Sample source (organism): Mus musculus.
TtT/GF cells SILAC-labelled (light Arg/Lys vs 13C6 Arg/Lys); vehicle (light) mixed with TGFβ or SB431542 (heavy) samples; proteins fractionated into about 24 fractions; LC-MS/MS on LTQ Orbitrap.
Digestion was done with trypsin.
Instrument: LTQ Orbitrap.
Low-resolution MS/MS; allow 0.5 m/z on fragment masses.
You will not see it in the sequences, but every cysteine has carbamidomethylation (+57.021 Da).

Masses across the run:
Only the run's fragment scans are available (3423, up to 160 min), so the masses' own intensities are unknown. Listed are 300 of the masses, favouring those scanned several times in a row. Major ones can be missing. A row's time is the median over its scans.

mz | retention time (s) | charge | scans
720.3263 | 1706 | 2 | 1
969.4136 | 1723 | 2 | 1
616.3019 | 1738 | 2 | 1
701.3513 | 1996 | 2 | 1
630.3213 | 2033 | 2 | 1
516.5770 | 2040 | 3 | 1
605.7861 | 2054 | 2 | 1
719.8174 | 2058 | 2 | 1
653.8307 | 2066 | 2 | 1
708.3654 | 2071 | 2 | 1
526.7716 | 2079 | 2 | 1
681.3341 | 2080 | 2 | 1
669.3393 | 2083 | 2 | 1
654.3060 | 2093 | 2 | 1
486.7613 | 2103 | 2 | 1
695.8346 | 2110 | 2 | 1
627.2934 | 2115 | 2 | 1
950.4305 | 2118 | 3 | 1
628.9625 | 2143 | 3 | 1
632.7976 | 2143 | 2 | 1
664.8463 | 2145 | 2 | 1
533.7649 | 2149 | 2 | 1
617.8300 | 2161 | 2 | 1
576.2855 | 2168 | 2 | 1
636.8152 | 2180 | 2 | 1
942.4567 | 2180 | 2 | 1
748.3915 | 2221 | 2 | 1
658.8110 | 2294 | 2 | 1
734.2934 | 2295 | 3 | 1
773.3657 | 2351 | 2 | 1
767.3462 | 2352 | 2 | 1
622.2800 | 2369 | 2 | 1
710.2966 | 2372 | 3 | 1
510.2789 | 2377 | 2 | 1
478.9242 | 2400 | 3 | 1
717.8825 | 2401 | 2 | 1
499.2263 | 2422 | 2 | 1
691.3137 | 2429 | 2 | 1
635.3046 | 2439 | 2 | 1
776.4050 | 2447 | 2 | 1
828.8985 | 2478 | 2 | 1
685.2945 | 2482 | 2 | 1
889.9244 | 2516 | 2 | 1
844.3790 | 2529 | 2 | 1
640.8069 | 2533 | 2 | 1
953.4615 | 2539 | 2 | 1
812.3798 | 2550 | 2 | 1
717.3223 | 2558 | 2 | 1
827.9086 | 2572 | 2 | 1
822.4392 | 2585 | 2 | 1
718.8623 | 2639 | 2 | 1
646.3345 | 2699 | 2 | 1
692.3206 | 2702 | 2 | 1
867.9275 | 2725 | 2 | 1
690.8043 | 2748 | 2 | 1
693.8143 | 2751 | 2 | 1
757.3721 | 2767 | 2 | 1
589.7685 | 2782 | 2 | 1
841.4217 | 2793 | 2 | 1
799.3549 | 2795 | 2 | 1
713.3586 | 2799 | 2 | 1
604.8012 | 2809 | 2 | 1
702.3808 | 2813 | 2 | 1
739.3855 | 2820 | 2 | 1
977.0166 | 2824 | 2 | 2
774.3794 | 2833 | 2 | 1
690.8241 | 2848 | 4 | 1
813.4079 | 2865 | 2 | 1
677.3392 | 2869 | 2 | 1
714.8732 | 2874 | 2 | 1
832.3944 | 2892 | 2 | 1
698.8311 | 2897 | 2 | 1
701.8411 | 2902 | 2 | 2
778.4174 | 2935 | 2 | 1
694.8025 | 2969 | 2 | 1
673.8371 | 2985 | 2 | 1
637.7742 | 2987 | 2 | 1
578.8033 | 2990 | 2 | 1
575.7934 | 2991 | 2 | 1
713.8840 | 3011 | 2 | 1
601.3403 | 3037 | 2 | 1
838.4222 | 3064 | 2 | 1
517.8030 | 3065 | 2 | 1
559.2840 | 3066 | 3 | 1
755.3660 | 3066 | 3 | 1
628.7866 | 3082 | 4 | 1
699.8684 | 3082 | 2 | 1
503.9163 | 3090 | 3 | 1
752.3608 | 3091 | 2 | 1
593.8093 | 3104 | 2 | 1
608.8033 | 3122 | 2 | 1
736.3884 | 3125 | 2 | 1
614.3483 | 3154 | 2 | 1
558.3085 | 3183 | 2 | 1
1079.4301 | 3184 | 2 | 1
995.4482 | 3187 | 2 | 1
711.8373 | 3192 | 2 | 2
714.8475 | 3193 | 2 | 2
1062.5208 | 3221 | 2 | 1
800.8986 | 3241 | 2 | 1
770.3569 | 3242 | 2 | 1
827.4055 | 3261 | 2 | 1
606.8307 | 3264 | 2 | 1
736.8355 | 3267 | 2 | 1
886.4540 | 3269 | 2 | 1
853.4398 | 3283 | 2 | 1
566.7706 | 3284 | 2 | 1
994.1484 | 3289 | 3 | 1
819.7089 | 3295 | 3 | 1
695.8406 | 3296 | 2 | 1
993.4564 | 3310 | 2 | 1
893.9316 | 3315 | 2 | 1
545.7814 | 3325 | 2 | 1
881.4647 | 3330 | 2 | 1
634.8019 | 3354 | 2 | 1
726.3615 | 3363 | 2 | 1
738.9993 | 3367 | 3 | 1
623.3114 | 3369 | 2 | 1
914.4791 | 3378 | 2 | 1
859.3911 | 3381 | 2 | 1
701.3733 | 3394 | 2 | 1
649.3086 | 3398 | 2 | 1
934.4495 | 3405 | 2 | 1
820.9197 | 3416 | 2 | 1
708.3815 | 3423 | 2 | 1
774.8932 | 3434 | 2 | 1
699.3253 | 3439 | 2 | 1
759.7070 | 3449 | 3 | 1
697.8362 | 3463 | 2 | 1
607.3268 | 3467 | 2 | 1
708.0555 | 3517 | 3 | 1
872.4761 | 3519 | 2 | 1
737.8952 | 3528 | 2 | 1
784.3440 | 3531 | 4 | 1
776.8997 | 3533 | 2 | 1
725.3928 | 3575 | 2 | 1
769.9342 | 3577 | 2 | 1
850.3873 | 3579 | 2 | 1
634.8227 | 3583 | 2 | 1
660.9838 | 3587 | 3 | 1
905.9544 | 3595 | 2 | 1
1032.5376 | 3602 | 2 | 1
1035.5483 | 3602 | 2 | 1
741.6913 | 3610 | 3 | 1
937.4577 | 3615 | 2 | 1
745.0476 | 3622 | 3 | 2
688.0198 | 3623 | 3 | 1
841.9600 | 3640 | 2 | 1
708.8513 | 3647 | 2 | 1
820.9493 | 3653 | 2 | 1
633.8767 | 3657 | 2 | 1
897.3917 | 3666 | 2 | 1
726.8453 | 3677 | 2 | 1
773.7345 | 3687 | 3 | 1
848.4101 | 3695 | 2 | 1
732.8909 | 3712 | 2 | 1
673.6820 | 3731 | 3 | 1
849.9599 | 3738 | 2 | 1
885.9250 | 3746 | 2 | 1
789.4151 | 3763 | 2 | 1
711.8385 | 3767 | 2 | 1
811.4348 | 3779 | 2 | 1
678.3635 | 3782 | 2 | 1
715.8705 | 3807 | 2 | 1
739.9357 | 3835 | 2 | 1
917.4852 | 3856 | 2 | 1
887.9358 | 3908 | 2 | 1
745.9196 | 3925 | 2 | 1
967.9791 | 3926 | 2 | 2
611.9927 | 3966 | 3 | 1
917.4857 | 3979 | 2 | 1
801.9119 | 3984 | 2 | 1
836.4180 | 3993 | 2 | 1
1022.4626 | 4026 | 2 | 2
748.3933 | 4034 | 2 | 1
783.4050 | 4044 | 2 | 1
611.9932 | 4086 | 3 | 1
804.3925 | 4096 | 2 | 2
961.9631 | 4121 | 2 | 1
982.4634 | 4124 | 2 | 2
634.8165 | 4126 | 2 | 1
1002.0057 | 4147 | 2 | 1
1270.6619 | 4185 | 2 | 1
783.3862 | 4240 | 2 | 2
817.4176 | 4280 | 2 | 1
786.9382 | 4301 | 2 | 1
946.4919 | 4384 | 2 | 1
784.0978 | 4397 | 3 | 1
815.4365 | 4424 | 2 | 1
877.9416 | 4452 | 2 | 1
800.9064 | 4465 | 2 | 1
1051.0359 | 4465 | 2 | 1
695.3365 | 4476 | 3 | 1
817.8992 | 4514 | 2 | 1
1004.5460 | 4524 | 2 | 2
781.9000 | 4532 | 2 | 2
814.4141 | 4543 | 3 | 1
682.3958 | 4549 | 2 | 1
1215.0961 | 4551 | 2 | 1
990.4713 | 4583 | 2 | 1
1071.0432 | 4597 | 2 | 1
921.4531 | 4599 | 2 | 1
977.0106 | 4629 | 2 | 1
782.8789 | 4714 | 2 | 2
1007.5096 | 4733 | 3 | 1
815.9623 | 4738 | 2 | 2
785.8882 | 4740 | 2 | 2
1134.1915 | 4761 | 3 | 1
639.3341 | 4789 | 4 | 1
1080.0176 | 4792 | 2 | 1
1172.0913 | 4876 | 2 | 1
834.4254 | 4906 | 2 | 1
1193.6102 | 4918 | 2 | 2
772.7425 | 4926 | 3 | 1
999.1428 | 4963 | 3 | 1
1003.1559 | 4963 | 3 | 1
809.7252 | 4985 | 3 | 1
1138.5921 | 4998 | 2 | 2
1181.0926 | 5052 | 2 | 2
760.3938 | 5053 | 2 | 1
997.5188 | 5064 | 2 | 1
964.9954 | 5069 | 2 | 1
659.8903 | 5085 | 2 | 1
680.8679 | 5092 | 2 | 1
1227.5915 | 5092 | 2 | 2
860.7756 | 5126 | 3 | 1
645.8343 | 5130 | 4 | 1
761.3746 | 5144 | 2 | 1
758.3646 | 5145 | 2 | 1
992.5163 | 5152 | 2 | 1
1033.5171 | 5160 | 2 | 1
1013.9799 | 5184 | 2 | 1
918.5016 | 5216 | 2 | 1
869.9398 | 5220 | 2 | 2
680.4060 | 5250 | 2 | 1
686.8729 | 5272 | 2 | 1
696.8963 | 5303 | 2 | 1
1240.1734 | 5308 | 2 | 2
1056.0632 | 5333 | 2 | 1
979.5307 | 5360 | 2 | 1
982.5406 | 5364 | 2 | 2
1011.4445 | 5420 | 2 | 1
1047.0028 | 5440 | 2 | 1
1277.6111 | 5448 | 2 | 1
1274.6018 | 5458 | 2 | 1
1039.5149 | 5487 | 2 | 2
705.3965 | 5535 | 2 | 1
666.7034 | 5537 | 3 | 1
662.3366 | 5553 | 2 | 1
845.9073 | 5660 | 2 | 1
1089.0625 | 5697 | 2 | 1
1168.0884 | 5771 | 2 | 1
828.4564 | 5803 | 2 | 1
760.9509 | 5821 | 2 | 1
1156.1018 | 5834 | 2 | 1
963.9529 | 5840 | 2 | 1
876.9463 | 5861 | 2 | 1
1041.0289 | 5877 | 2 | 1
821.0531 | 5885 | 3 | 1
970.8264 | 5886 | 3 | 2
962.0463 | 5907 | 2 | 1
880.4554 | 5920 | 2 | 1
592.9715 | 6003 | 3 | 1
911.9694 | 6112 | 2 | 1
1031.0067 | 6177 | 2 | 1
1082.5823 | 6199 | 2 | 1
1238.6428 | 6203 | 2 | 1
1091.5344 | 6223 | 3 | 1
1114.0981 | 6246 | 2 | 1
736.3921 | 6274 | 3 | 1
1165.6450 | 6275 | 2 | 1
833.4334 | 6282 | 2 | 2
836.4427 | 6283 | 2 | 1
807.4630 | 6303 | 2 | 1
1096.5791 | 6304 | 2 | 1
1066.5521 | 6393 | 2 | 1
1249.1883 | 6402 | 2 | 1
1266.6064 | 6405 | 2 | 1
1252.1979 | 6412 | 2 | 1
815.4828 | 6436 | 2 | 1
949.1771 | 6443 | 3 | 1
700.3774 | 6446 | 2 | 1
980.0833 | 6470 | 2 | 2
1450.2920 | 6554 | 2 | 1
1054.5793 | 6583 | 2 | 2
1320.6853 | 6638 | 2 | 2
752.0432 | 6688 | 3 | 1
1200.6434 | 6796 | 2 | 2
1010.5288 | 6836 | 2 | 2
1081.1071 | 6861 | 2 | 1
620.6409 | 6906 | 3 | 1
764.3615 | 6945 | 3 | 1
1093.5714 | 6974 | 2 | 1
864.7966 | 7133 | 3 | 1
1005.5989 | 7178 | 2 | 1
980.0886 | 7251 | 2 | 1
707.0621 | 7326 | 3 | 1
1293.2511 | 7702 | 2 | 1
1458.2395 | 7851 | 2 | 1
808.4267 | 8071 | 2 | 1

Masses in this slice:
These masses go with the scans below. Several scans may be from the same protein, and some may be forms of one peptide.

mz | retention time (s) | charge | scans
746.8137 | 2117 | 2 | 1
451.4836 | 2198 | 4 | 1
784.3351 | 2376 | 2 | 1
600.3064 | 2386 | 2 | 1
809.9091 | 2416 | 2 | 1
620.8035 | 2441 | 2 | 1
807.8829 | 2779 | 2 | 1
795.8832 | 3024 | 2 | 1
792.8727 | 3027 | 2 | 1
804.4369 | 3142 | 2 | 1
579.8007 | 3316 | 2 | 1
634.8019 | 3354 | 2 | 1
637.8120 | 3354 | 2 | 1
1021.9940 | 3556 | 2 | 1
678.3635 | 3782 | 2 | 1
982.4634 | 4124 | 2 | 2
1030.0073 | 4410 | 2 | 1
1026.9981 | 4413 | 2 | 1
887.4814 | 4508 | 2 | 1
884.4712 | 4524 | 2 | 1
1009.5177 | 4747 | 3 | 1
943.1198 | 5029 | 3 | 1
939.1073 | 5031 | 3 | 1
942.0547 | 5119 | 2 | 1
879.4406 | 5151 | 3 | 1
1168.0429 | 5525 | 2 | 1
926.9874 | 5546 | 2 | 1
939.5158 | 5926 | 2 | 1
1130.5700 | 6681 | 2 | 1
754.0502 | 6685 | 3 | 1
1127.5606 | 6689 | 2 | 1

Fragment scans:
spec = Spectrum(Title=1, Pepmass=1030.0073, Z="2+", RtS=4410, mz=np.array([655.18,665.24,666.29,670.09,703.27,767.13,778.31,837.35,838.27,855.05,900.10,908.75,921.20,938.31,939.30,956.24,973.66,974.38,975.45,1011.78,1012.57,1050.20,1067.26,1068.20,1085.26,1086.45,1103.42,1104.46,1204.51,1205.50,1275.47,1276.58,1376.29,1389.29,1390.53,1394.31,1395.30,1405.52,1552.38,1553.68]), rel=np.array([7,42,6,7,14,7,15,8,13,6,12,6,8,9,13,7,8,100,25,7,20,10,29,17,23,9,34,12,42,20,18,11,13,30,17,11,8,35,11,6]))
Annotated peaks:
665.24 → y(5)
666.29 → y(5) isotope
670.09 → b(5)
767.13 → b(6)-NH3
778.31 → y(6)
837.35 → b(7)-H2O
838.27 → b(7)-NH3
855.05 → b(7)
908.75 → y(15)++
938.31 → b(8)-H2O
939.30 → b(8)-NH3
956.24 → b(8)
973.66 → y(16)++
974.38 → y(8)
975.45 → y(8) isotope
1067.26 → b(9)-H2O
1068.20 → b(9)-H2O isotope
1085.26 → b(9)
1086.45 → b(9) isotope
1103.42 → y(9)
1104.46 → y(9) isotope
1204.51 → y(10)
1205.50 → y(10) isotope
1275.47 → y(11)
1276.58 → y(11) isotope
1389.29 → y(12)
1394.31 → b(12)
1395.30 → b(12) isotope
1552.38 → y(13)
First choice: LETYYNATEPVISFYDK(+6.02) 0.99
Protein: Adenylate kinase isoenzyme 1 (Ak1, Q9R0Y5)

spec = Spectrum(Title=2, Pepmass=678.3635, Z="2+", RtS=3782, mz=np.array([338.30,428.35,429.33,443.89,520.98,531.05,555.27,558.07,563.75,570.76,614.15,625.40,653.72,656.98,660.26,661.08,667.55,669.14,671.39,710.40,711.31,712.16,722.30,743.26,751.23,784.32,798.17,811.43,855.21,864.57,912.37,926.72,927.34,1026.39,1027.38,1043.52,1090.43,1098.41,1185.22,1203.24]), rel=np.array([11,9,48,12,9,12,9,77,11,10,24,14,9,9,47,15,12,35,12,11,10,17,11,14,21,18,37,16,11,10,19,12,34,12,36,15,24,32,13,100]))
Annotated peaks:
429.33 → y(3)
443.89 → b(5)
558.07 → y(4)
614.15 → y(10)++
669.14 → precursor-H2O++
671.39 → y(5)
784.32 → y(6)
798.17 → b(8)
912.37 → y(7)
927.34 → b(9)
1027.38 → y(8)
1090.43 → b(10)
1098.41 → y(9)
1203.24 → b(11)
First choice: GAEADQIIEYLK(+6.02) 0.99
Protein: Aminoacyl tRNA synthase complex-interacting multifunctional protein 1 (Aimp1, P31230)

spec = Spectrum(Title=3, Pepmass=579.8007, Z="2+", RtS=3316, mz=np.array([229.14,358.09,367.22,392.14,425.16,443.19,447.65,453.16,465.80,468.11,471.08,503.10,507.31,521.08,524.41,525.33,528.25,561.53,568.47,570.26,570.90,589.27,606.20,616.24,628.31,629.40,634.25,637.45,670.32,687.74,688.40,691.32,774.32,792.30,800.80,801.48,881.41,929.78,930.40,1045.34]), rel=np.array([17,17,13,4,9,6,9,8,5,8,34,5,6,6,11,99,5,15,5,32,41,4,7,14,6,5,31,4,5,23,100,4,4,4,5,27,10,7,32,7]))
Annotated peaks:
229.14 → b(2)
358.09 → b(3)
367.22 → y(2)
443.19 → a(4)
453.16 → b(4)-H2O
465.80 → y(7)++
468.11 → y(3)
471.08 → b(4)
507.31 → y(4)-H2O
525.33 → y(4)
570.90 → precursor-H2O++
606.20 → a(5)
616.24 → b(5)-H2O
634.25 → b(5)
670.32 → y(5)-H2O
688.40 → y(5)
691.32 → b(6)
774.32 → b(7)-H2O
792.30 → b(7)
801.48 → y(6)
930.40 → y(7)
1045.34 → y(8)
First choice: LDELYGTWR(+6.02) 0.99
Protein: Large ribosomal subunit protein uL4 (Rpl4, Q9D8E6)

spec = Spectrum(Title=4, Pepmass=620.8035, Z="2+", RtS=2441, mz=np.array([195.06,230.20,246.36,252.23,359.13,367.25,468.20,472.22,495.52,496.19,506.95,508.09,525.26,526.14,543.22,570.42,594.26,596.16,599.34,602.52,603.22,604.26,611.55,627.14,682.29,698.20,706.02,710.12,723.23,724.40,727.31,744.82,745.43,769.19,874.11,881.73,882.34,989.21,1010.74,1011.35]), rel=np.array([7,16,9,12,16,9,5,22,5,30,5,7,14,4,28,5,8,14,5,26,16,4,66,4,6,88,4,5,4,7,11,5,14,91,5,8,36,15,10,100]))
Annotated peaks:
230.20 → b(2)
252.23 → y(2)
359.13 → b(3)
367.25 → y(3)
472.22 → b(4)
496.19 → y(4)
525.26 → b(5)-H2O
543.22 → b(5)
570.42 → y(10)++
596.16 → b(6)-H2O
611.55 → precursor-H2O++
627.14 → y(5)
698.20 → y(6)
727.31 → b(7)-H2O
745.43 → b(7)
769.19 → y(7)
874.11 → b(8)
882.34 → y(8)
989.21 → b(9)
1011.35 → y(9)
First choice: TQELAAMEDAR(+6.02) 0.99
Protein: Pleckstrin homology-like domain family B member 2 (Phldb2, Q8K1N2)

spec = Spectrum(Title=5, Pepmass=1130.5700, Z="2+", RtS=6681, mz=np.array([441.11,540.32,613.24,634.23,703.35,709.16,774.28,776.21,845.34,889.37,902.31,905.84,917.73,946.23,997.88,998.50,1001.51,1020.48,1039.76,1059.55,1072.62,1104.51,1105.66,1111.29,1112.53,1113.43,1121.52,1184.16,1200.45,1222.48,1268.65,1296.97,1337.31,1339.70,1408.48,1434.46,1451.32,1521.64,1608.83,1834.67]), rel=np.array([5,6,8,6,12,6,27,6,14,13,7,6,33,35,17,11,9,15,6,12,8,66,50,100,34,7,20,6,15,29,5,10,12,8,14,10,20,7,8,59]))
Annotated peaks:
441.11 → y(3)
540.32 → y(4)
634.23 → b(6)-H2O
703.35 → y(5)
774.28 → y(6)
845.34 → y(7)
917.73 → y(16)++
946.23 → y(8)
1020.48 → b(10)-H2O
1059.55 → y(9)
1121.52 → precursor-H2O++
1222.48 → y(10)
1337.31 → y(11)
1408.48 → y(12)
1521.64 → y(13)
1608.83 → y(14)
1834.67 → y(16)
First choice: QPTVPESLADYITAAYVEMR(+6.02) 0.99
Protein: DNA replication licensing factor MCM7 (Mcm7, Q61881)

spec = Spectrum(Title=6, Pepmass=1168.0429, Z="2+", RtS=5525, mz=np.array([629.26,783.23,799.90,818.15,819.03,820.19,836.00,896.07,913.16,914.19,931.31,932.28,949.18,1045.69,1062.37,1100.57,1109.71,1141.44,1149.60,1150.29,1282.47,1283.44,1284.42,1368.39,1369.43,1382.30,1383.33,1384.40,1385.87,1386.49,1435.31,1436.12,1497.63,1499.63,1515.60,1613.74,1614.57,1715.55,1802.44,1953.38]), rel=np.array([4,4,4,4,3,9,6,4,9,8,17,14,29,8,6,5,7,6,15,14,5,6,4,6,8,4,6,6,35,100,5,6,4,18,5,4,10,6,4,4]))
Annotated peaks:
818.15 → b(8)-H2O
820.19 → y(6)
931.31 → b(9)-H2O
949.18 → y(7) or b(9)
1045.69 → y(18)++
1062.37 → y(8)
1141.44 → b(11)-H2O
1386.49 → y(11)
1497.63 → b(14)-H2O
1499.63 → y(12)
1515.60 → b(14)
1614.57 → y(13)
1715.55 → y(14)
First choice: LMSSNSTDLPLNIECFMNDK(+6.02) 0.99
Protein: Heat shock protein 105 kDa (Hsph1, Q61699)

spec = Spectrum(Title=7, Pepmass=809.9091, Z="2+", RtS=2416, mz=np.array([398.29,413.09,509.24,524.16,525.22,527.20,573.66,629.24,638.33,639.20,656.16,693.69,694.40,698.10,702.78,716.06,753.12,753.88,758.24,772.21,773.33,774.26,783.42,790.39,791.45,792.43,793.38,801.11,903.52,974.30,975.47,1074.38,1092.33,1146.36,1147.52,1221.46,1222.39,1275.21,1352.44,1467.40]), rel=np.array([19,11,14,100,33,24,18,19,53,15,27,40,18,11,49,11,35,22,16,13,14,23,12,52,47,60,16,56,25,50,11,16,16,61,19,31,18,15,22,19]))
Annotated peaks:
398.29 → y(3)
509.24 → y(4)-H2O
527.20 → y(4)
573.66 → y(10)++
629.24 → y(11)-H2O++
638.33 → y(11)++
656.16 → y(5)
698.10 → b(7)-H2O
702.78 → y(12)++
716.06 → b(7)
753.12 → y(13)++
772.21 → y(6)-H2O
773.33 → y(6)-NH3
790.39 → y(6)
801.11 → precursor-H2O++
903.52 → y(7)
974.30 → y(8)
975.47 → y(8) isotope
1074.38 → b(10)-H2O
1092.33 → b(10)
1146.36 → y(10)
1147.52 → y(10) isotope
1221.46 → b(11)
1222.39 → b(11) isotope
1352.44 → b(12)
First choice: LTEEGDALK(+6.02)EEMNK(+6.02) 0.99
Protein: A-kinase anchor protein 12 (Akap12, Q9WTQ5)

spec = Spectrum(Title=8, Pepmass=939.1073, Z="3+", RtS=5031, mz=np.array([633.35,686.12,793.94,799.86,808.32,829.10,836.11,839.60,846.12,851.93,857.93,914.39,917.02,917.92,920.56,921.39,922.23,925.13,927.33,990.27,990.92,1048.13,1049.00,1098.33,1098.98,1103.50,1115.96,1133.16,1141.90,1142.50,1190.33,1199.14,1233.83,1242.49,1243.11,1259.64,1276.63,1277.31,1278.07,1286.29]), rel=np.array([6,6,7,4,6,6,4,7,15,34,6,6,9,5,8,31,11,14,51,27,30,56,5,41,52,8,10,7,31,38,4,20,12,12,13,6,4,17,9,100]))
Annotated peaks:
633.35 → y(6)
799.86 → y(21)+++
808.32 → a(8)
857.93 → y(23)+++
925.13 → y(16)-H2O++
990.92 → y(17)++
1048.13 → y(18)++
1098.98 → y(19)++
1133.16 → y(20)-H2O++
1141.90 → y(20)++
1199.14 → y(21)++
1233.83 → y(22)-H2O++
1242.49 → y(22)++
1277.31 → y(23)-H2O++
1286.29 → y(23)++
First choice: LMSSNSTDLPLNIECFMNDKDVSGK 0.90
Protein: Heat shock protein 105 kDa (Hsph1, Q61699)

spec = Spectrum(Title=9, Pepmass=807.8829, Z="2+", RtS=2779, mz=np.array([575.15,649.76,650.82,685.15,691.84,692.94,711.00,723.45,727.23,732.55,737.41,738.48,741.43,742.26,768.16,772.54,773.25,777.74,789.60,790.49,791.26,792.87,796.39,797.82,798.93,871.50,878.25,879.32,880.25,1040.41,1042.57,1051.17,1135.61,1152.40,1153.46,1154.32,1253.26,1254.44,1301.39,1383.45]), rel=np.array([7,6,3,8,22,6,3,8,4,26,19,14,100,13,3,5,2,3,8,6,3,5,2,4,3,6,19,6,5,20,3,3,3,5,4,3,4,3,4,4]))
Annotated peaks:
575.15 → b(5)
691.84 → b(12)++
737.41 → b(6)
741.43 → b(13)++
878.25 → y(8)
879.32 → y(8) isotope
1040.41 → y(9)
1152.40 → b(10)
First choice: GQEFLR(+6.02)PCGTTEVD 0.99
Protein: Prolyl 4-hydroxylase subunit alpha-2 (P4ha2, Q60716)

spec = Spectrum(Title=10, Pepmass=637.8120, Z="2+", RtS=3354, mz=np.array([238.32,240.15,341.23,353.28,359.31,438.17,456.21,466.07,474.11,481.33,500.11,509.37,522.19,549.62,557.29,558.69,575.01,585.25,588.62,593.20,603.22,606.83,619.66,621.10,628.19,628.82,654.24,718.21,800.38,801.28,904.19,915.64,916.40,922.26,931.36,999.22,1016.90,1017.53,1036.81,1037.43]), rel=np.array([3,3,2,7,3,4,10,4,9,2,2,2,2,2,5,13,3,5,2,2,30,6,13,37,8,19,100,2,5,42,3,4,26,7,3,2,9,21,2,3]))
Annotated peaks:
238.32 → y(2)
240.15 → b(3)-H2O
341.23 → b(4)-H2O
353.28 → y(3)
359.31 → b(4)
456.21 → b(5)-H2O
474.11 → b(5)
500.11 → y(4)
557.29 → y(5)
558.69 → y(10)++
593.20 → a(6)
603.22 → b(6)-H2O
621.10 → b(6)
628.82 → precursor-H2O++
654.24 → y(6)
718.21 → b(7)
801.28 → y(7)
916.40 → y(8)
922.26 → b(9)
1017.53 → y(9)
1037.43 → b(10)
First choice: GTVTDFPGFDGR(+6.02) 0.99
Protein: Annexin A5 (Anxa5, P48036)

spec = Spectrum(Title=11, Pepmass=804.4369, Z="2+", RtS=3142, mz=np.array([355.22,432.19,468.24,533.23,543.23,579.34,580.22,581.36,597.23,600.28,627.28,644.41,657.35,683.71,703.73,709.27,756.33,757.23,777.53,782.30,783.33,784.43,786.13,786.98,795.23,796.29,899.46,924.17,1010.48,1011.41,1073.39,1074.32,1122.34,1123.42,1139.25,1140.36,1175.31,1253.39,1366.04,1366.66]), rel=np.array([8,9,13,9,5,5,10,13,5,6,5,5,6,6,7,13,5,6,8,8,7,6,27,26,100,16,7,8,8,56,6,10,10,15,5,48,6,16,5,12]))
Annotated peaks:
355.22 → b(3)
468.24 → b(4) or y(4)
579.34 → b(5)-H2O
580.22 → b(5)-NH3
581.36 → y(5)
597.23 → b(5)
627.28 → y(11)++
683.71 → y(12)++
709.27 → y(6)
795.23 → precursor-H2O++
899.46 → b(8)
1010.48 → b(9)-NH3
1011.41 → y(9)
1122.34 → b(10)-H2O or y(10)-H2O
1123.42 → b(10)-NH3 or y(10)-NH3
1140.36 → y(10)
1253.39 → y(11)
1366.66 → y(12)
First choice: QLLLESQSQLDEAK(+6.02) 0.99
Protein: Ribosome-binding protein 1 (Rrbp1, Q99PL5)

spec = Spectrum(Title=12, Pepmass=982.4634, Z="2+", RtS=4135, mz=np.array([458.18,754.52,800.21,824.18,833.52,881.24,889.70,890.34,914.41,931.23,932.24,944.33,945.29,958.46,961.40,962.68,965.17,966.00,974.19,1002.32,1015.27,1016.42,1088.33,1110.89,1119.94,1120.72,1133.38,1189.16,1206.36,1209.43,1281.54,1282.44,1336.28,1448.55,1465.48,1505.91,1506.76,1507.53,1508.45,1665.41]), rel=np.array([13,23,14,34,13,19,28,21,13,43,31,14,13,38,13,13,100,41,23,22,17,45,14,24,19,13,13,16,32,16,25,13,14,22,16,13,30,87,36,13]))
Annotated peaks:
458.18 → b(5)
889.70 → y(15)++
914.41 → y(7)-NH3
931.23 → y(7)
932.24 → y(7) isotope
944.33 → b(9)-H2O
974.19 → precursor-NH3++
1002.32 → y(8)
1015.27 → b(10)-H2O
1133.38 → y(9)
1506.76 → y(12)
First choice: SVIGTPEFMAPEMYEEK(+6.02) 0.90
Protein: Serine/threonine-protein kinase WNK1 (Wnk1, P83741) (or a close relative)

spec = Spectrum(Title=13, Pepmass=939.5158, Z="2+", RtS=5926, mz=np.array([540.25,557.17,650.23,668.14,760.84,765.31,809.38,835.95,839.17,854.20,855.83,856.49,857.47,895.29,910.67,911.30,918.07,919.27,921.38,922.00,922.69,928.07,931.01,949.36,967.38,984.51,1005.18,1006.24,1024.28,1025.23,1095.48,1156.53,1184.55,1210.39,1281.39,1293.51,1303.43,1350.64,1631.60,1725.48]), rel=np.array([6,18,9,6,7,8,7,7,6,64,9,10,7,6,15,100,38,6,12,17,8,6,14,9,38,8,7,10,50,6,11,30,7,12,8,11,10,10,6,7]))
Annotated peaks:
557.17 → y(4)
650.23 → b(6)-H2O
668.14 → b(6)
765.31 → b(7)-H2O
809.38 → y(15)-H2O++
854.20 → y(7) or b(8)
911.30 → y(8)
949.36 → b(9)-H2O
967.38 → b(9)
1006.24 → b(10)-H2O or y(9)-H2O
1024.28 → y(9)
1025.23 → y(9) isotope
1095.48 → y(10)
1210.39 → y(11)
1281.39 → y(12)
1293.51 → a(13)
1303.43 → b(13)-H2O
1725.48 → b(16)
First choice: ELLQLADALGPSICMLK(+6.02) 0.99
Protein: Uridine 5'-monophosphate synthase (Umps, P13439)

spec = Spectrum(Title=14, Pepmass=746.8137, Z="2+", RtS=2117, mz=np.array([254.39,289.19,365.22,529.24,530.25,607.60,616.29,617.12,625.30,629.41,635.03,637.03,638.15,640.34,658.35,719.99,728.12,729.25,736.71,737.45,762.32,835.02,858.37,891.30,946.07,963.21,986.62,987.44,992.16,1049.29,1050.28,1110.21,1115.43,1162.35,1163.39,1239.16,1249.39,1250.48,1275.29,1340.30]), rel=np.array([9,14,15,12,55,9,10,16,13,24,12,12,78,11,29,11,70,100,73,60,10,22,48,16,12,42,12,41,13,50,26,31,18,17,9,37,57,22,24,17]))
Annotated peaks:
365.22 → y(6)++ or y(3)-H2O
530.25 → y(4)
617.12 → b(5)-H2O
635.03 → b(5)
638.15 → y(10)++
640.34 → y(5)-H2O
658.35 → y(5)
729.25 → y(6)
737.45 → precursor-H2O++
835.02 → b(7)
858.37 → y(7)
946.07 → b(8)-NH3
963.21 → b(8)
987.44 → y(8)
1110.21 → b(9)
1115.43 → y(9)
1239.16 → b(10)
1275.29 → y(10)
1340.30 → b(11)
First choice: GCCQEEAQFETK(+6.02) 0.99
Protein: Selenoprotein F (Selenof, Q9ERR7)

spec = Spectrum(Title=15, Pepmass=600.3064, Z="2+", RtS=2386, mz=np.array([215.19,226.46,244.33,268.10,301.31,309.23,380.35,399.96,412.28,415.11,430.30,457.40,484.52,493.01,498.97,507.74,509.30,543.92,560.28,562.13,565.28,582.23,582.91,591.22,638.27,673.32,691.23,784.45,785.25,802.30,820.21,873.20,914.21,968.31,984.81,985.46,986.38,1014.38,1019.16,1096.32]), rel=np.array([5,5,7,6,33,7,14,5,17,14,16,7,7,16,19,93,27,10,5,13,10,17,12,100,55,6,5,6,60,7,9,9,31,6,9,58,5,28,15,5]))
Annotated peaks:
215.19 → b(2)
268.10 → b(3)-H2O
309.23 → y(2)
380.35 → y(3)
415.11 → b(4)
493.01 → y(8)++
509.30 → y(4)
543.92 → y(9)++
562.13 → b(5)
591.22 → precursor-H2O++
638.27 → y(5)
673.32 → b(6)-H2O
691.23 → b(6)
785.25 → y(6)
802.30 → b(7)-H2O
820.21 → b(7)
873.20 → b(8)-H2O
914.21 → y(7)
968.31 → y(8)-NH3
985.46 → y(8)
986.38 → y(8) isotope
1019.16 → b(9)
First choice: LTAEFEEAQR(+6.02) 0.99
Protein: Ribosome-binding protein 1 (Rrbp1, Q99PL5)

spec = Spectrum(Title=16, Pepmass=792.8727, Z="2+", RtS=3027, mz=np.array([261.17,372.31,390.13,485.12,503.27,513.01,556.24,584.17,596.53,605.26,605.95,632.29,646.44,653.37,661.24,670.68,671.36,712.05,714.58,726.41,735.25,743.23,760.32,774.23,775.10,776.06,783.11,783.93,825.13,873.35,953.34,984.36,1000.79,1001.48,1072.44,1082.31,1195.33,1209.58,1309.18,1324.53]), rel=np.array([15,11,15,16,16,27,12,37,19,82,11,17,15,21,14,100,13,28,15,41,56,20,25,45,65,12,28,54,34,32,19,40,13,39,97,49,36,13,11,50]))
Annotated peaks:
261.17 → y(2)
390.13 → y(3)
485.12 → a(4) or y(4)-H2O
503.27 → y(4)
513.01 → b(4)
556.24 → a(5)
584.17 → b(5)
605.26 → y(10)++
632.29 → y(5)
670.68 → y(11)++
712.05 → b(6)
735.25 → y(12)++
743.23 → y(6)-NH3
760.32 → y(6)
783.93 → precursor-H2O++
825.13 → b(7)
873.35 → y(7)
953.34 → b(8)
1001.48 → y(8)
1072.44 → y(9)
1082.31 → b(9)
1195.33 → b(10)
1209.58 → y(10)
1324.53 → b(11)
First choice: DEMHAQLQELENK 0.99
Protein: SUN domain-containing protein 2 (Sun2, Q8BJS4)

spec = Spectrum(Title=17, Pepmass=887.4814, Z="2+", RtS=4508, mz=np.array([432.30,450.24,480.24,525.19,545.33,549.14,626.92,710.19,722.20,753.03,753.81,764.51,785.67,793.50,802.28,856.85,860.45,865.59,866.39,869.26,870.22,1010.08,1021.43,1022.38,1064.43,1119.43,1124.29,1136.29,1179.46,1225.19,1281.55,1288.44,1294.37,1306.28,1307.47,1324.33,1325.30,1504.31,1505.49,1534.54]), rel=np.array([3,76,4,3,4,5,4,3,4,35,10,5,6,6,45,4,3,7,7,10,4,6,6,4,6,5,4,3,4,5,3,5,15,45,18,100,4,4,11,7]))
Annotated peaks:
450.24 → y(4)
480.24 → b(5)
549.14 → y(5)
710.19 → b(7)
802.28 → y(15)++
1010.08 → b(10)
1064.43 → y(10)
1124.29 → b(11)
1179.46 → y(11)
1225.19 → b(12)
1294.37 → y(12)
1306.28 → b(13)-H2O
1324.33 → b(13)
1325.30 → b(13) isotope
1534.54 → b(15)
First choice: GLPLVDDGGWNTVPISK(+6.02) 0.99
Protein: Eukaryotic translation initiation factor 4 gamma 1 (Eif4g1, Q6NZJ6)

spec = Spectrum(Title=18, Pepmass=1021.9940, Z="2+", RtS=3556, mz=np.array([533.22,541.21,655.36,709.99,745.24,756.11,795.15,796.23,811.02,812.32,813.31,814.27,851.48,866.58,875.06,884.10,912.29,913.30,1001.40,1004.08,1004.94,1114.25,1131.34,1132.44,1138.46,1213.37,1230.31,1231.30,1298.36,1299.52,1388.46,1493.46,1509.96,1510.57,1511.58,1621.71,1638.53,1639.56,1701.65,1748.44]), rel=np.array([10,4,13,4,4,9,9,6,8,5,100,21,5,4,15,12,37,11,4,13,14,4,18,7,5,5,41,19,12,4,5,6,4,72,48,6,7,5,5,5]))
Annotated peaks:
533.22 → b(4)
541.21 → y(4)
655.36 → y(5)
745.24 → b(6)
756.11 → y(6)
795.15 → y(7)-H2O
811.02 → y(14)-H2O++
813.31 → y(7)
814.27 → y(7) isotope
884.10 → y(15)++
912.29 → y(8)
913.30 → y(8) isotope
1001.40 → b(8)-NH3
1114.25 → b(9)-NH3
1131.34 → b(9)
1132.44 → b(9) isotope
1138.46 → y(10)
1213.37 → b(10)-NH3
1230.31 → b(10)
1231.30 → b(10) isotope
1298.36 → y(11)
1299.52 → y(11) isotope
1388.46 → b(12)
1493.46 → y(13)-NH3
1510.57 → y(13)
1511.58 → y(13) isotope
1621.71 → y(14)-NH3
1638.53 → y(14)
1639.56 → y(14) isotope
First choice: YLQQPDCLLVGTNMDNR(+6.02) 0.99
Protein: Glycerol-3-phosphate phosphatase (Pgp, Q8CHP8)

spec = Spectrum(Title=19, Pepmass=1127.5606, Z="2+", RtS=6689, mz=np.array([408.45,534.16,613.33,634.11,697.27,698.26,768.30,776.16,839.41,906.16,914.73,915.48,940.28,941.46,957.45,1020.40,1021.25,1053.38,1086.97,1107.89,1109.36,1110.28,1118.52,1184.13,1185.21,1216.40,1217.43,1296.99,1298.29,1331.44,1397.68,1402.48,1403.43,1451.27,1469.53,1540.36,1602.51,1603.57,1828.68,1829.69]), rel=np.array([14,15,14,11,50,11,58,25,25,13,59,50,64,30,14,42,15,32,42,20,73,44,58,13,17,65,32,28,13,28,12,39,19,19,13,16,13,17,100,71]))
Compared with scan 5, the neutral mass is about 6.02 Da lighter. Moved by the same mass: scan 5's y(4) to 534.16, y(5) to 697.27, y(6) to 768.30, y(7) to 839.41, y(8) to 940.28.
Annotated peaks:
534.16 → y(4)
634.11 → b(6)-H2O
697.27 → y(5)
698.26 → y(5) isotope
768.30 → y(6)
839.41 → y(7)
906.16 → b(9)-NH3 or y(16)-H2O++
914.73 → y(16)++
940.28 → y(8)
941.46 → y(8) isotope
1020.40 → b(10)-H2O
1021.25 → b(10)-H2O isotope
1053.38 → y(9)
1118.52 → precursor-H2O++
1216.40 → y(10)
1217.43 → y(10) isotope
1331.44 → y(11)
1397.68 → b(13)-H2O
1402.48 → y(12)
1403.43 → y(12) isotope
1469.53 → b(14)-NH3
1602.51 → y(14)
1828.68 → y(16)
1829.69 → y(16) isotope
First choice: QPTVPESLADYITAAYVEMR 0.99
Protein: DNA replication licensing factor MCM7 (Mcm7, Q61881)

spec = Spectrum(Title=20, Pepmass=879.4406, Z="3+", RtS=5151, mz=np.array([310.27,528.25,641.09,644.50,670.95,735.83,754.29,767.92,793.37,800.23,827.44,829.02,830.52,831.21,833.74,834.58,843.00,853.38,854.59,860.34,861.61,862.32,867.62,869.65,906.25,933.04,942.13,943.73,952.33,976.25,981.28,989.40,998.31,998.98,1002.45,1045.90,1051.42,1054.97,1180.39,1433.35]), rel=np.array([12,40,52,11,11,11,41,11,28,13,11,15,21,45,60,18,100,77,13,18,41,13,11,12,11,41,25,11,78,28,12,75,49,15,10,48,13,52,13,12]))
Annotated peaks:
528.25 → y(4)
641.09 → y(5)
735.83 → b(14)++
754.29 → y(6)
793.37 → b(15)++
831.21 → y(15)++
833.74 → b(16)-H2O++
843.00 → b(16)++
853.38 → y(7)
933.04 → b(18)-H2O++
942.13 → b(18)++
952.33 → y(8)
976.25 → b(9)
989.40 → b(19)-H2O++
998.31 → b(19)++
1002.45 → y(19)-NH3++ or y(19)-H2O++
1045.90 → b(20)-H2O++
1051.42 → y(9)
1054.97 → b(20)++
1180.39 → y(22)++
First choice: IYSHDGTDSPPDANDVVVILNNFK(+6.02) 0.90
Protein: UDP-glucose:glycoprotein glucosyltransferase 1 (Uggt1, Q6P5E4)

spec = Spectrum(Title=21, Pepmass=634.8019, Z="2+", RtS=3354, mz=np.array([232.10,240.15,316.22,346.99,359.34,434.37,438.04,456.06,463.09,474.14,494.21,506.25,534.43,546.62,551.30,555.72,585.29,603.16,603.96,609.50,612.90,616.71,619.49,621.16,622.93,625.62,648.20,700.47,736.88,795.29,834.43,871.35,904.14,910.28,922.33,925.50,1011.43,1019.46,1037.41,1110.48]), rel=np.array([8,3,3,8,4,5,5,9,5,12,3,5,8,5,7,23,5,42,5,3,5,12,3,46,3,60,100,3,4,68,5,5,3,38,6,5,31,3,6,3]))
Relative to scan 10, this peptide measures about 6.02 Da lighter. The peaks in common include that scan's b(5), b(6), b(9) and b(10). Shifted by that mass: scan 10's y(2) to 232.10, y(3) to 346.99, y(4) to 494.21, y(5) to 551.30, y(6) to 648.20.
Annotated peaks:
232.10 → y(2)
240.15 → b(3)-H2O
346.99 → y(3)
456.06 → b(5)-H2O
474.14 → b(5)
494.21 → y(4)
506.25 → y(9)++
551.30 → y(5)
555.72 → y(10)++
603.16 → b(6)-H2O
603.96 → b(6)-H2O isotope
621.16 → b(6)
625.62 → precursor-H2O++
648.20 → y(6)
795.29 → y(7)
910.28 → y(8)
922.33 → b(9)
1011.43 → y(9)
1019.46 → b(10)-H2O
1037.41 → b(10)
1110.48 → y(10)
First choice: GTVTDFPGFDGR 0.99
Protein: Annexin A5 (Anxa5, P48036)

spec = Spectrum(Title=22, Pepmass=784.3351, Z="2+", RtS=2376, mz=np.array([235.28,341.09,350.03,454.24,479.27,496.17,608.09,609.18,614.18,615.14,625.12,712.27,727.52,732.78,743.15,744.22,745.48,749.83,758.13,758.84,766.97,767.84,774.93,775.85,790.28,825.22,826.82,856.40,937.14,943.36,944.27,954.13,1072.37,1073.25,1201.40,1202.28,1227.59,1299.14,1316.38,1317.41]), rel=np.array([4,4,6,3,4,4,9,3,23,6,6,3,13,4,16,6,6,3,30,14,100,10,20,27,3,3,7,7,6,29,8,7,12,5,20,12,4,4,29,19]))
Annotated peaks:
341.09 → y(2)
350.03 → b(3)-NH3
454.24 → y(3)
496.17 → b(4)
608.09 → b(5)-NH3
609.18 → b(5)-NH3 isotope
614.18 → y(4)
615.14 → y(4) isotope
625.12 → b(5)
712.27 → b(6)
727.52 → y(11)++
743.15 → y(5)
744.22 → y(5) isotope
774.93 → precursor-H2O++
825.22 → b(7)
856.40 → y(6)
937.14 → b(8)-NH3
943.36 → y(7)
944.27 → y(7) isotope
954.13 → b(8)
1072.37 → y(8)
1073.25 → y(8) isotope
1201.40 → y(9)
1202.28 → y(9) isotope
1316.38 → y(10)
1317.41 → y(10) isotope
First choice: NHDEESLECLCR(+6.02) 0.99
Protein: Eukaryotic translation initiation factor 4 gamma 1 (Eif4g1, Q6NZJ6) (or a close relative)

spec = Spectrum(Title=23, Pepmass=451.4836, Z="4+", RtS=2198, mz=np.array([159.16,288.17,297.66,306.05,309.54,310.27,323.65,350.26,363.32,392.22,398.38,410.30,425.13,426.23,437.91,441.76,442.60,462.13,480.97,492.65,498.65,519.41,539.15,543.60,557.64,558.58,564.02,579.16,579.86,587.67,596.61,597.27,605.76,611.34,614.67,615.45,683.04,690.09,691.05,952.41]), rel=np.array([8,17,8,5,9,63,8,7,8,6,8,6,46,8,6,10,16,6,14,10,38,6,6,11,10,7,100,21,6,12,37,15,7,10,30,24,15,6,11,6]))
Annotated peaks:
425.13 → b(9)++
519.41 → b(4)
543.60 → y(5)
579.16 → y(12)++
614.67 → y(13)++
First choice: CRSDGASGGSPDLLIAVK 0.90
Protein: UDP-GlcNAc:betaGal beta-1,3-N-acetylglucosaminyltransferase 9 (B3gnt9, Q8VI16)

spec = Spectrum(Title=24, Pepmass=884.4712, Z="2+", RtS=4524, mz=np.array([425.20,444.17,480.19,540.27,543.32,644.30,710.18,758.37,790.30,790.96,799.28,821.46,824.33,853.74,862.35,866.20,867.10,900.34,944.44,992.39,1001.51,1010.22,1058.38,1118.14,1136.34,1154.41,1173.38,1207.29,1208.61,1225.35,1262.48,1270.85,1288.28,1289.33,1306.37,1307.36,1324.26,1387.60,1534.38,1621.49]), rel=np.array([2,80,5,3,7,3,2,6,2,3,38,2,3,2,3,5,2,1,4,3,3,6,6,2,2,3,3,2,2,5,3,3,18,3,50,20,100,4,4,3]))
Compared with scan 17, the neutral mass is about 6.02 Da lighter. The peaks in common include scan 17's b(5), b(7), b(10), b(12) and b(13). Moved by the same mass: that scan's y(4) to 444.17, y(5) to 543.32, y(10) to 1058.38, y(11) to 1173.38, y(12) to 1288.28.
Annotated peaks:
444.17 → y(4)
480.19 → b(5)
543.32 → y(5)
644.30 → y(6)
710.18 → b(7)
758.37 → y(7)
799.28 → y(15)++
824.33 → b(9)
944.44 → y(8)
992.39 → b(10)-H2O
1001.51 → y(9)
1010.22 → b(10)
1058.38 → y(10)
1173.38 → y(11)
1207.29 → b(12)-H2O
1225.35 → b(12)
1288.28 → y(12)
1289.33 → y(12) isotope
1306.37 → b(13)-H2O
1307.36 → b(13)-H2O isotope
1324.26 → b(13)
1387.60 → y(13)
1621.49 → b(16)
First choice: GLPLVDDGGWNTVPISK 0.99
Protein: Eukaryotic translation initiation factor 4 gamma 1 (Eif4g1, Q6NZJ6)

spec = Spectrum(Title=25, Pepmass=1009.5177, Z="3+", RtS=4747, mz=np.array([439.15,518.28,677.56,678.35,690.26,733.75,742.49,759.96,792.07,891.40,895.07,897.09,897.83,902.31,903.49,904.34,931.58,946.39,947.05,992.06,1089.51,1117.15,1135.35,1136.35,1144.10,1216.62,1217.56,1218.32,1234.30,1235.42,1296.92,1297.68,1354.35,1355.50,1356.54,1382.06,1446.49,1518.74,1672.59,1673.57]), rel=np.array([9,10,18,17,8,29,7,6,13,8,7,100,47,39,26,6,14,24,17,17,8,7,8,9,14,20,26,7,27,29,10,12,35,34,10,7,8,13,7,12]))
Annotated peaks:
518.28 → y(4)
677.56 → y(12)++
690.26 → y(6)
733.75 → y(13)-NH3++ or y(13)-H2O++
742.49 → y(13)++
792.07 → y(14)++
897.09 → y(16)++
902.31 → y(8)
903.49 → y(8) isotope
931.58 → y(25)+++
946.39 → y(17)++
1117.15 → b(10)-H2O
1135.35 → b(10)
1144.10 → y(21)-NH3++ or y(21)-H2O++
1216.62 → y(22)++
1234.30 → b(11)
1296.92 → y(23)++
1354.35 → y(12)
1355.50 → y(12) isotope
1672.59 → b(15)
First choice: YASICQQNGIVPIVEPEILPDGDHDLK(+6.02) 0.90
Protein: Fructose-bisphosphate aldolase A (Aldoa, P05064) (or a close relative)

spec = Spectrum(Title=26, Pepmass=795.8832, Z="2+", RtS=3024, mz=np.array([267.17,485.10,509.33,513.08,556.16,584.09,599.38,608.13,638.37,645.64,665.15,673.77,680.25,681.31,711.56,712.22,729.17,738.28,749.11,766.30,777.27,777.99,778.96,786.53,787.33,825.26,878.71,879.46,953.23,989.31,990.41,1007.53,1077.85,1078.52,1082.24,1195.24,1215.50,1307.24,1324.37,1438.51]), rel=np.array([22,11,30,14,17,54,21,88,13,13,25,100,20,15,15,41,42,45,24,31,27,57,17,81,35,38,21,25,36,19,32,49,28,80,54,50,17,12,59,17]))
Compared with scan 16, this peptide measures about 6.02 Da heavier. Shared peaks include that scan's b(4), b(5), b(6), b(7), b(8), b(9), b(10) and b(11). Moved by the same mass: that scan's y(2) to 267.17, y(4) to 509.33, y(5) to 638.37, y(6) to 766.30, y(7) to 879.46.
Annotated peaks:
267.17 → y(2)
485.10 → a(4)
509.33 → y(4)
513.08 → b(4)
556.16 → a(5)
584.09 → b(5)
599.38 → y(10)-H2O++
608.13 → y(10)++
638.37 → y(5)
673.77 → y(11)++
712.22 → b(6)
738.28 → y(12)++
766.30 → y(6)
786.53 → precursor-H2O++
825.26 → b(7)
879.46 → y(7)
953.23 → b(8)
989.31 → y(8)-H2O
1007.53 → y(8)
1078.52 → y(9)
1082.24 → b(9)
1195.24 → b(10)
1215.50 → y(10)
1324.37 → b(11)
1438.51 → b(12)
First choice: DEMHAQLQELENK(+6.02) 0.99
Protein: SUN domain-containing protein 2 (Sun2, Q8BJS4)

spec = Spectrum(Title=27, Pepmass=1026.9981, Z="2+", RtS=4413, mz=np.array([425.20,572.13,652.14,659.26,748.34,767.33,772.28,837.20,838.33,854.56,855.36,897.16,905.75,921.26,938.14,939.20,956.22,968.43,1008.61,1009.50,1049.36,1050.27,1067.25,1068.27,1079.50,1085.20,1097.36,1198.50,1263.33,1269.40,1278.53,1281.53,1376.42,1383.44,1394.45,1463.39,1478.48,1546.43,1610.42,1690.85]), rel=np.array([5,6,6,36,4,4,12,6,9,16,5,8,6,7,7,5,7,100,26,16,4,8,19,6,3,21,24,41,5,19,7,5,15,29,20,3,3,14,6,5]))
Relative to scan 1, this peptide measures about 6.02 Da lighter. The peaks in common include scan 1's b(8), b(9) and b(12). Moved by the same mass: that scan's y(5) to 659.26, y(6) to 772.28, y(8) to 968.43, y(9) to 1097.36, y(10) to 1198.50.
Annotated peaks:
425.20 → y(3)
572.13 → y(4)
652.14 → b(5)-H2O
659.26 → y(5)
767.33 → b(6)-NH3
772.28 → y(6)
837.20 → b(7)-H2O
838.33 → b(7)-NH3
905.75 → y(15)++
938.14 → b(8)-H2O
956.22 → b(8)
968.43 → y(8)
1067.25 → b(9)-H2O
1079.50 → y(9)-H2O
1085.20 → b(9)
1097.36 → y(9)
1198.50 → y(10)
1263.33 → b(11)-H2O
1269.40 → y(11)
1281.53 → b(11)
1376.42 → b(12)-H2O
1383.44 → y(12)
1394.45 → b(12)
1463.39 → b(13)-H2O
1546.43 → y(13)
1610.42 → b(14)-H2O
First choice: LETYYNATEPVISFYDK 0.99
Protein: Adenylate kinase isoenzyme 1 (Ak1, Q9R0Y5)

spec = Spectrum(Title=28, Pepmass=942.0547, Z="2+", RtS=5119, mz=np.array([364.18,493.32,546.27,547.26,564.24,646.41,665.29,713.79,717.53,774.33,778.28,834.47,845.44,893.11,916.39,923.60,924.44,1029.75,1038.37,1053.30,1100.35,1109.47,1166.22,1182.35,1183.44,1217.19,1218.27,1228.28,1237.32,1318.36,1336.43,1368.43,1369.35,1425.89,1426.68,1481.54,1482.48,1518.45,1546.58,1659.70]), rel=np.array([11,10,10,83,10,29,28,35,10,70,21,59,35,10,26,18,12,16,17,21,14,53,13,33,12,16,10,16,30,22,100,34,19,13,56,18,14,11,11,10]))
Annotated peaks:
547.26 → y(5)
646.41 → y(6)
665.29 → y(14)++
713.79 → y(15)++
717.53 → y(7)
774.33 → y(8)
778.28 → y(16)++
845.44 → y(9)
916.39 → y(10)
1029.75 → y(11)
1038.37 → b(10)
1100.35 → y(12)
1109.47 → b(11)
1166.22 → b(12)
1237.32 → b(13)
1318.36 → b(14)-H2O
1336.43 → b(14)
1426.68 → y(15)
1546.58 → b(16)
1659.70 → b(17)
First choice: DVLEPTQALAAGAVPILAK(+6.02) 0.99
Protein: A-kinase anchor protein 12 (Akap12, Q9WTQ5)

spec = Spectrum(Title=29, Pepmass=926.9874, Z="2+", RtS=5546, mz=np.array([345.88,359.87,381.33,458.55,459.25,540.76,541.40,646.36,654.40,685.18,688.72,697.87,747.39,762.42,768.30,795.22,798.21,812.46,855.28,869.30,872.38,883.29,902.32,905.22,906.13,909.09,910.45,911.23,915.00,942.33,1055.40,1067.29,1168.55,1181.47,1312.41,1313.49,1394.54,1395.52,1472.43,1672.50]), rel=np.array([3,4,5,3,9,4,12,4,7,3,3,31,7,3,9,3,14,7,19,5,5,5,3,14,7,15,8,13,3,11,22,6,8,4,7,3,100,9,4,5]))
Annotated peaks:
359.87 → b(3)
381.33 → y(3)
459.25 → b(4)
541.40 → y(4)
654.40 → y(5)
685.18 → b(6)
688.72 → y(12)-H2O++
697.87 → y(12)++
747.39 → y(13)++
768.30 → y(6)
798.21 → b(7)
855.28 → y(7)
883.29 → a(8)
911.23 → b(8)
942.33 → y(8)
1055.40 → y(9)
1067.29 → b(10)-H2O
1168.55 → y(10)
1181.47 → b(11)-H2O
1312.41 → b(12)
1313.49 → b(12) isotope
1394.54 → y(12)
1395.52 → y(12) isotope
1472.43 → b(13)
1672.50 → b(15)
First choice: IDMVPELLSSNLCSLR(+6.02) 0.99
Protein: Exosome complex exonuclease RRP44 (Dis3, Q9CSH3)

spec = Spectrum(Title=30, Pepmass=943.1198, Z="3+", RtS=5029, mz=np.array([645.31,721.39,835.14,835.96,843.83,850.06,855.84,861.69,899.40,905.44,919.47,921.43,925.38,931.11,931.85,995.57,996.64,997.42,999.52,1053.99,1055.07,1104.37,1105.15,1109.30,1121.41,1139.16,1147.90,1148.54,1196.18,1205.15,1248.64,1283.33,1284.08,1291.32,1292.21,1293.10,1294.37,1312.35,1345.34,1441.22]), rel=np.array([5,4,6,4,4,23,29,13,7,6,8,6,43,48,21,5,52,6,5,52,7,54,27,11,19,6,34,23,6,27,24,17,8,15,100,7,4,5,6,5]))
Against scan 8, this peptide measures about 12.04 Da heavier. Moved by the same mass, divided by the ion's charge: that scan's y(6) to 645.31, y(17)++ to 996.64, y(18)++ to 1053.99, y(20)++ to 1147.90, y(21)++ to 1205.15.
Annotated peaks:
645.31 → y(6)
835.14 → y(14)++
855.84 → y(23)-H2O+++
921.43 → a(9)
931.11 → y(16)-H2O++
996.64 → y(17)++
1053.99 → y(18)++
1104.37 → y(19)++
1139.16 → y(20)-H2O++
1147.90 → y(20)++
1196.18 → y(21)-H2O++
1205.15 → y(21)++
1248.64 → y(22)++
1283.33 → y(23)-H2O++
1292.21 → y(23)++
First choice: LMSSNSTDLPLNIECFMNDK(+6.02)DVSGK(+6.02) 0.90
Protein: Heat shock protein 105 kDa (Hsph1, Q61699)

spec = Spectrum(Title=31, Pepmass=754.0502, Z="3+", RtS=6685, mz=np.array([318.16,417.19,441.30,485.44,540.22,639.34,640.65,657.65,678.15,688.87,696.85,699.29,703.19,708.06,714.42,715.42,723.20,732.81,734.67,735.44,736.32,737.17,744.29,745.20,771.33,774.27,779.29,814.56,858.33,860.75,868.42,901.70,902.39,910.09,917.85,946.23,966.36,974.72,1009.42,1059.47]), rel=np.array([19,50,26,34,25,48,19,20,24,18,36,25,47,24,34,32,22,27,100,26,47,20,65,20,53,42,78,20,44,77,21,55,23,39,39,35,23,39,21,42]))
Same neutral mass as scan 5, at another charge and at about the same time. The peaks in common include scan 5's y(3), y(4), y(5), y(6), y(8), y(9) and y(16)++.
Annotated peaks:
441.30 → y(3)
540.22 → y(4)
657.65 → b(12)++
699.29 → b(13)-H2O++
703.19 → y(5)
708.06 → b(13)++
744.29 → b(14)++
774.27 → y(6)
779.29 → b(15)++
860.75 → b(16)++
917.85 → y(16)++
946.23 → y(8)
974.72 → b(18)++
1009.42 → y(18)-NH3++ or y(18)-H2O++
1059.47 → y(9)
First choice: QPTVPESLADYITAAYVEMR(+6.02) 0.90
Protein: DNA replication licensing factor MCM7 (Mcm7, Q61881)

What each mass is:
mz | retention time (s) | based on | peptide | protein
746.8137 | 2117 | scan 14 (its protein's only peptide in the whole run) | GCCQEEAQFETK(+6.02) | Selenof (rests on one peptide)
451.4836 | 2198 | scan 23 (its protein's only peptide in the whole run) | CRSDGASGGSPDLLIAVK | B3gnt9 (rests on one peptide)
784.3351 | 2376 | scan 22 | NHDEESLECLCR(+6.02) | Eif4g1 (or a close relative)
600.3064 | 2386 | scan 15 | LTAEFEEAQR(+6.02) | Rrbp1
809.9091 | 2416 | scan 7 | LTEEGDALK(+6.02)EEMNK(+6.02) | Akap12
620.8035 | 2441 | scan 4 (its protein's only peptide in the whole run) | TQELAAMEDAR(+6.02) | Phldb2 (rests on one peptide)
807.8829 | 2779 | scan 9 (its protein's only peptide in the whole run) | GQEFLR(+6.02)PCGTTEVD | P4ha2 (rests on one peptide)
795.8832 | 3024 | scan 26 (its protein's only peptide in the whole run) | DEMHAQLQELENK(+6.02) | Sun2 (rests on one peptide)
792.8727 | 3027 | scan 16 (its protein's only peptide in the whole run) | DEMHAQLQELENK | Sun2 (rests on one peptide)
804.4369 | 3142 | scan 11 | QLLLESQSQLDEAK(+6.02) | Rrbp1
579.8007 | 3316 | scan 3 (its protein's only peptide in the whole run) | LDELYGTWR(+6.02) | Rpl4 (rests on one peptide)
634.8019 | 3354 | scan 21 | GTVTDFPGFDGR | Anxa5
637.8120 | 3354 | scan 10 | GTVTDFPGFDGR(+6.02) | Anxa5
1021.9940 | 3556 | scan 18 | YLQQPDCLLVGTNMDNR(+6.02) | Pgp
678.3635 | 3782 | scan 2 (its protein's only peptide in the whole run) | GAEADQIIEYLK(+6.02) | Aimp1 (rests on one peptide)
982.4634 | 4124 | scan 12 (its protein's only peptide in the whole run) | SVIGTPEFMAPEMYEEK(+6.02) | Wnk1 (or a close relative) (rests on one peptide)
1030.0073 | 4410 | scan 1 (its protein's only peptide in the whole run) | LETYYNATEPVISFYDK(+6.02) | Ak1 (rests on one peptide)
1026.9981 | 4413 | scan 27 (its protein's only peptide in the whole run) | LETYYNATEPVISFYDK | Ak1 (rests on one peptide)
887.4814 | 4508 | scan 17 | GLPLVDDGGWNTVPISK(+6.02) | Eif4g1
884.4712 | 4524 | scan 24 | GLPLVDDGGWNTVPISK | Eif4g1
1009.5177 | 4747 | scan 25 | YASICQQNGIVPIVEPEILPDGDHDLK(+6.02) | Aldoa (or a close relative)
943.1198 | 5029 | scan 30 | LMSSNSTDLPLNIECFMNDK(+6.02)DVSGK(+6.02) | Hsph1
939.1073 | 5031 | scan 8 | LMSSNSTDLPLNIECFMNDKDVSGK | Hsph1
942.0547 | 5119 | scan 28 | DVLEPTQALAAGAVPILAK(+6.02) | Akap12
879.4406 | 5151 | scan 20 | IYSHDGTDSPPDANDVVVILNNFK(+6.02) | Uggt1
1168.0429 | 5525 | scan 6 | LMSSNSTDLPLNIECFMNDK(+6.02) | Hsph1
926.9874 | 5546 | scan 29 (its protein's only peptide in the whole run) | IDMVPELLSSNLCSLR(+6.02) | Dis3 (rests on one peptide)
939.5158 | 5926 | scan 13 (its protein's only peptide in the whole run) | ELLQLADALGPSICMLK(+6.02) | Umps (rests on one peptide)
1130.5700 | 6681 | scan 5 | QPTVPESLADYITAAYVEMR(+6.02) | Mcm7
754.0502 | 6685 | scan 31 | QPTVPESLADYITAAYVEMR(+6.02) | Mcm7
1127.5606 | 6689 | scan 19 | QPTVPESLADYITAAYVEMR | Mcm7

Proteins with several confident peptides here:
- Scans 6, 8 and 30: 2 peptides of Heat shock protein 105 kDa (Hsph1, Q61699). These scans cover residues 276-300 of its 858 residues.
- Scans 7 and 28: 2 peptides of A-kinase anchor protein 12 (Akap12, Q9WTQ5). These scans cover residues 1208-1226 and 1653-1666 of its 1684 residues.
- Scans 11 and 15: 2 peptides of Ribosome-binding protein 1 (Rrbp1, Q99PL5). These scans cover residues 1427-1440 and 1506-1515 of its 1605 residues.
- Scans 17, 22 and 24: 2 peptides of Eukaryotic translation initiation factor 4 gamma 1 (Eif4g1, Q6NZJ6). These scans cover residues 930-941 and 1047-1063 of its 1600 residues. 1 of the peptides could also come from a close relative.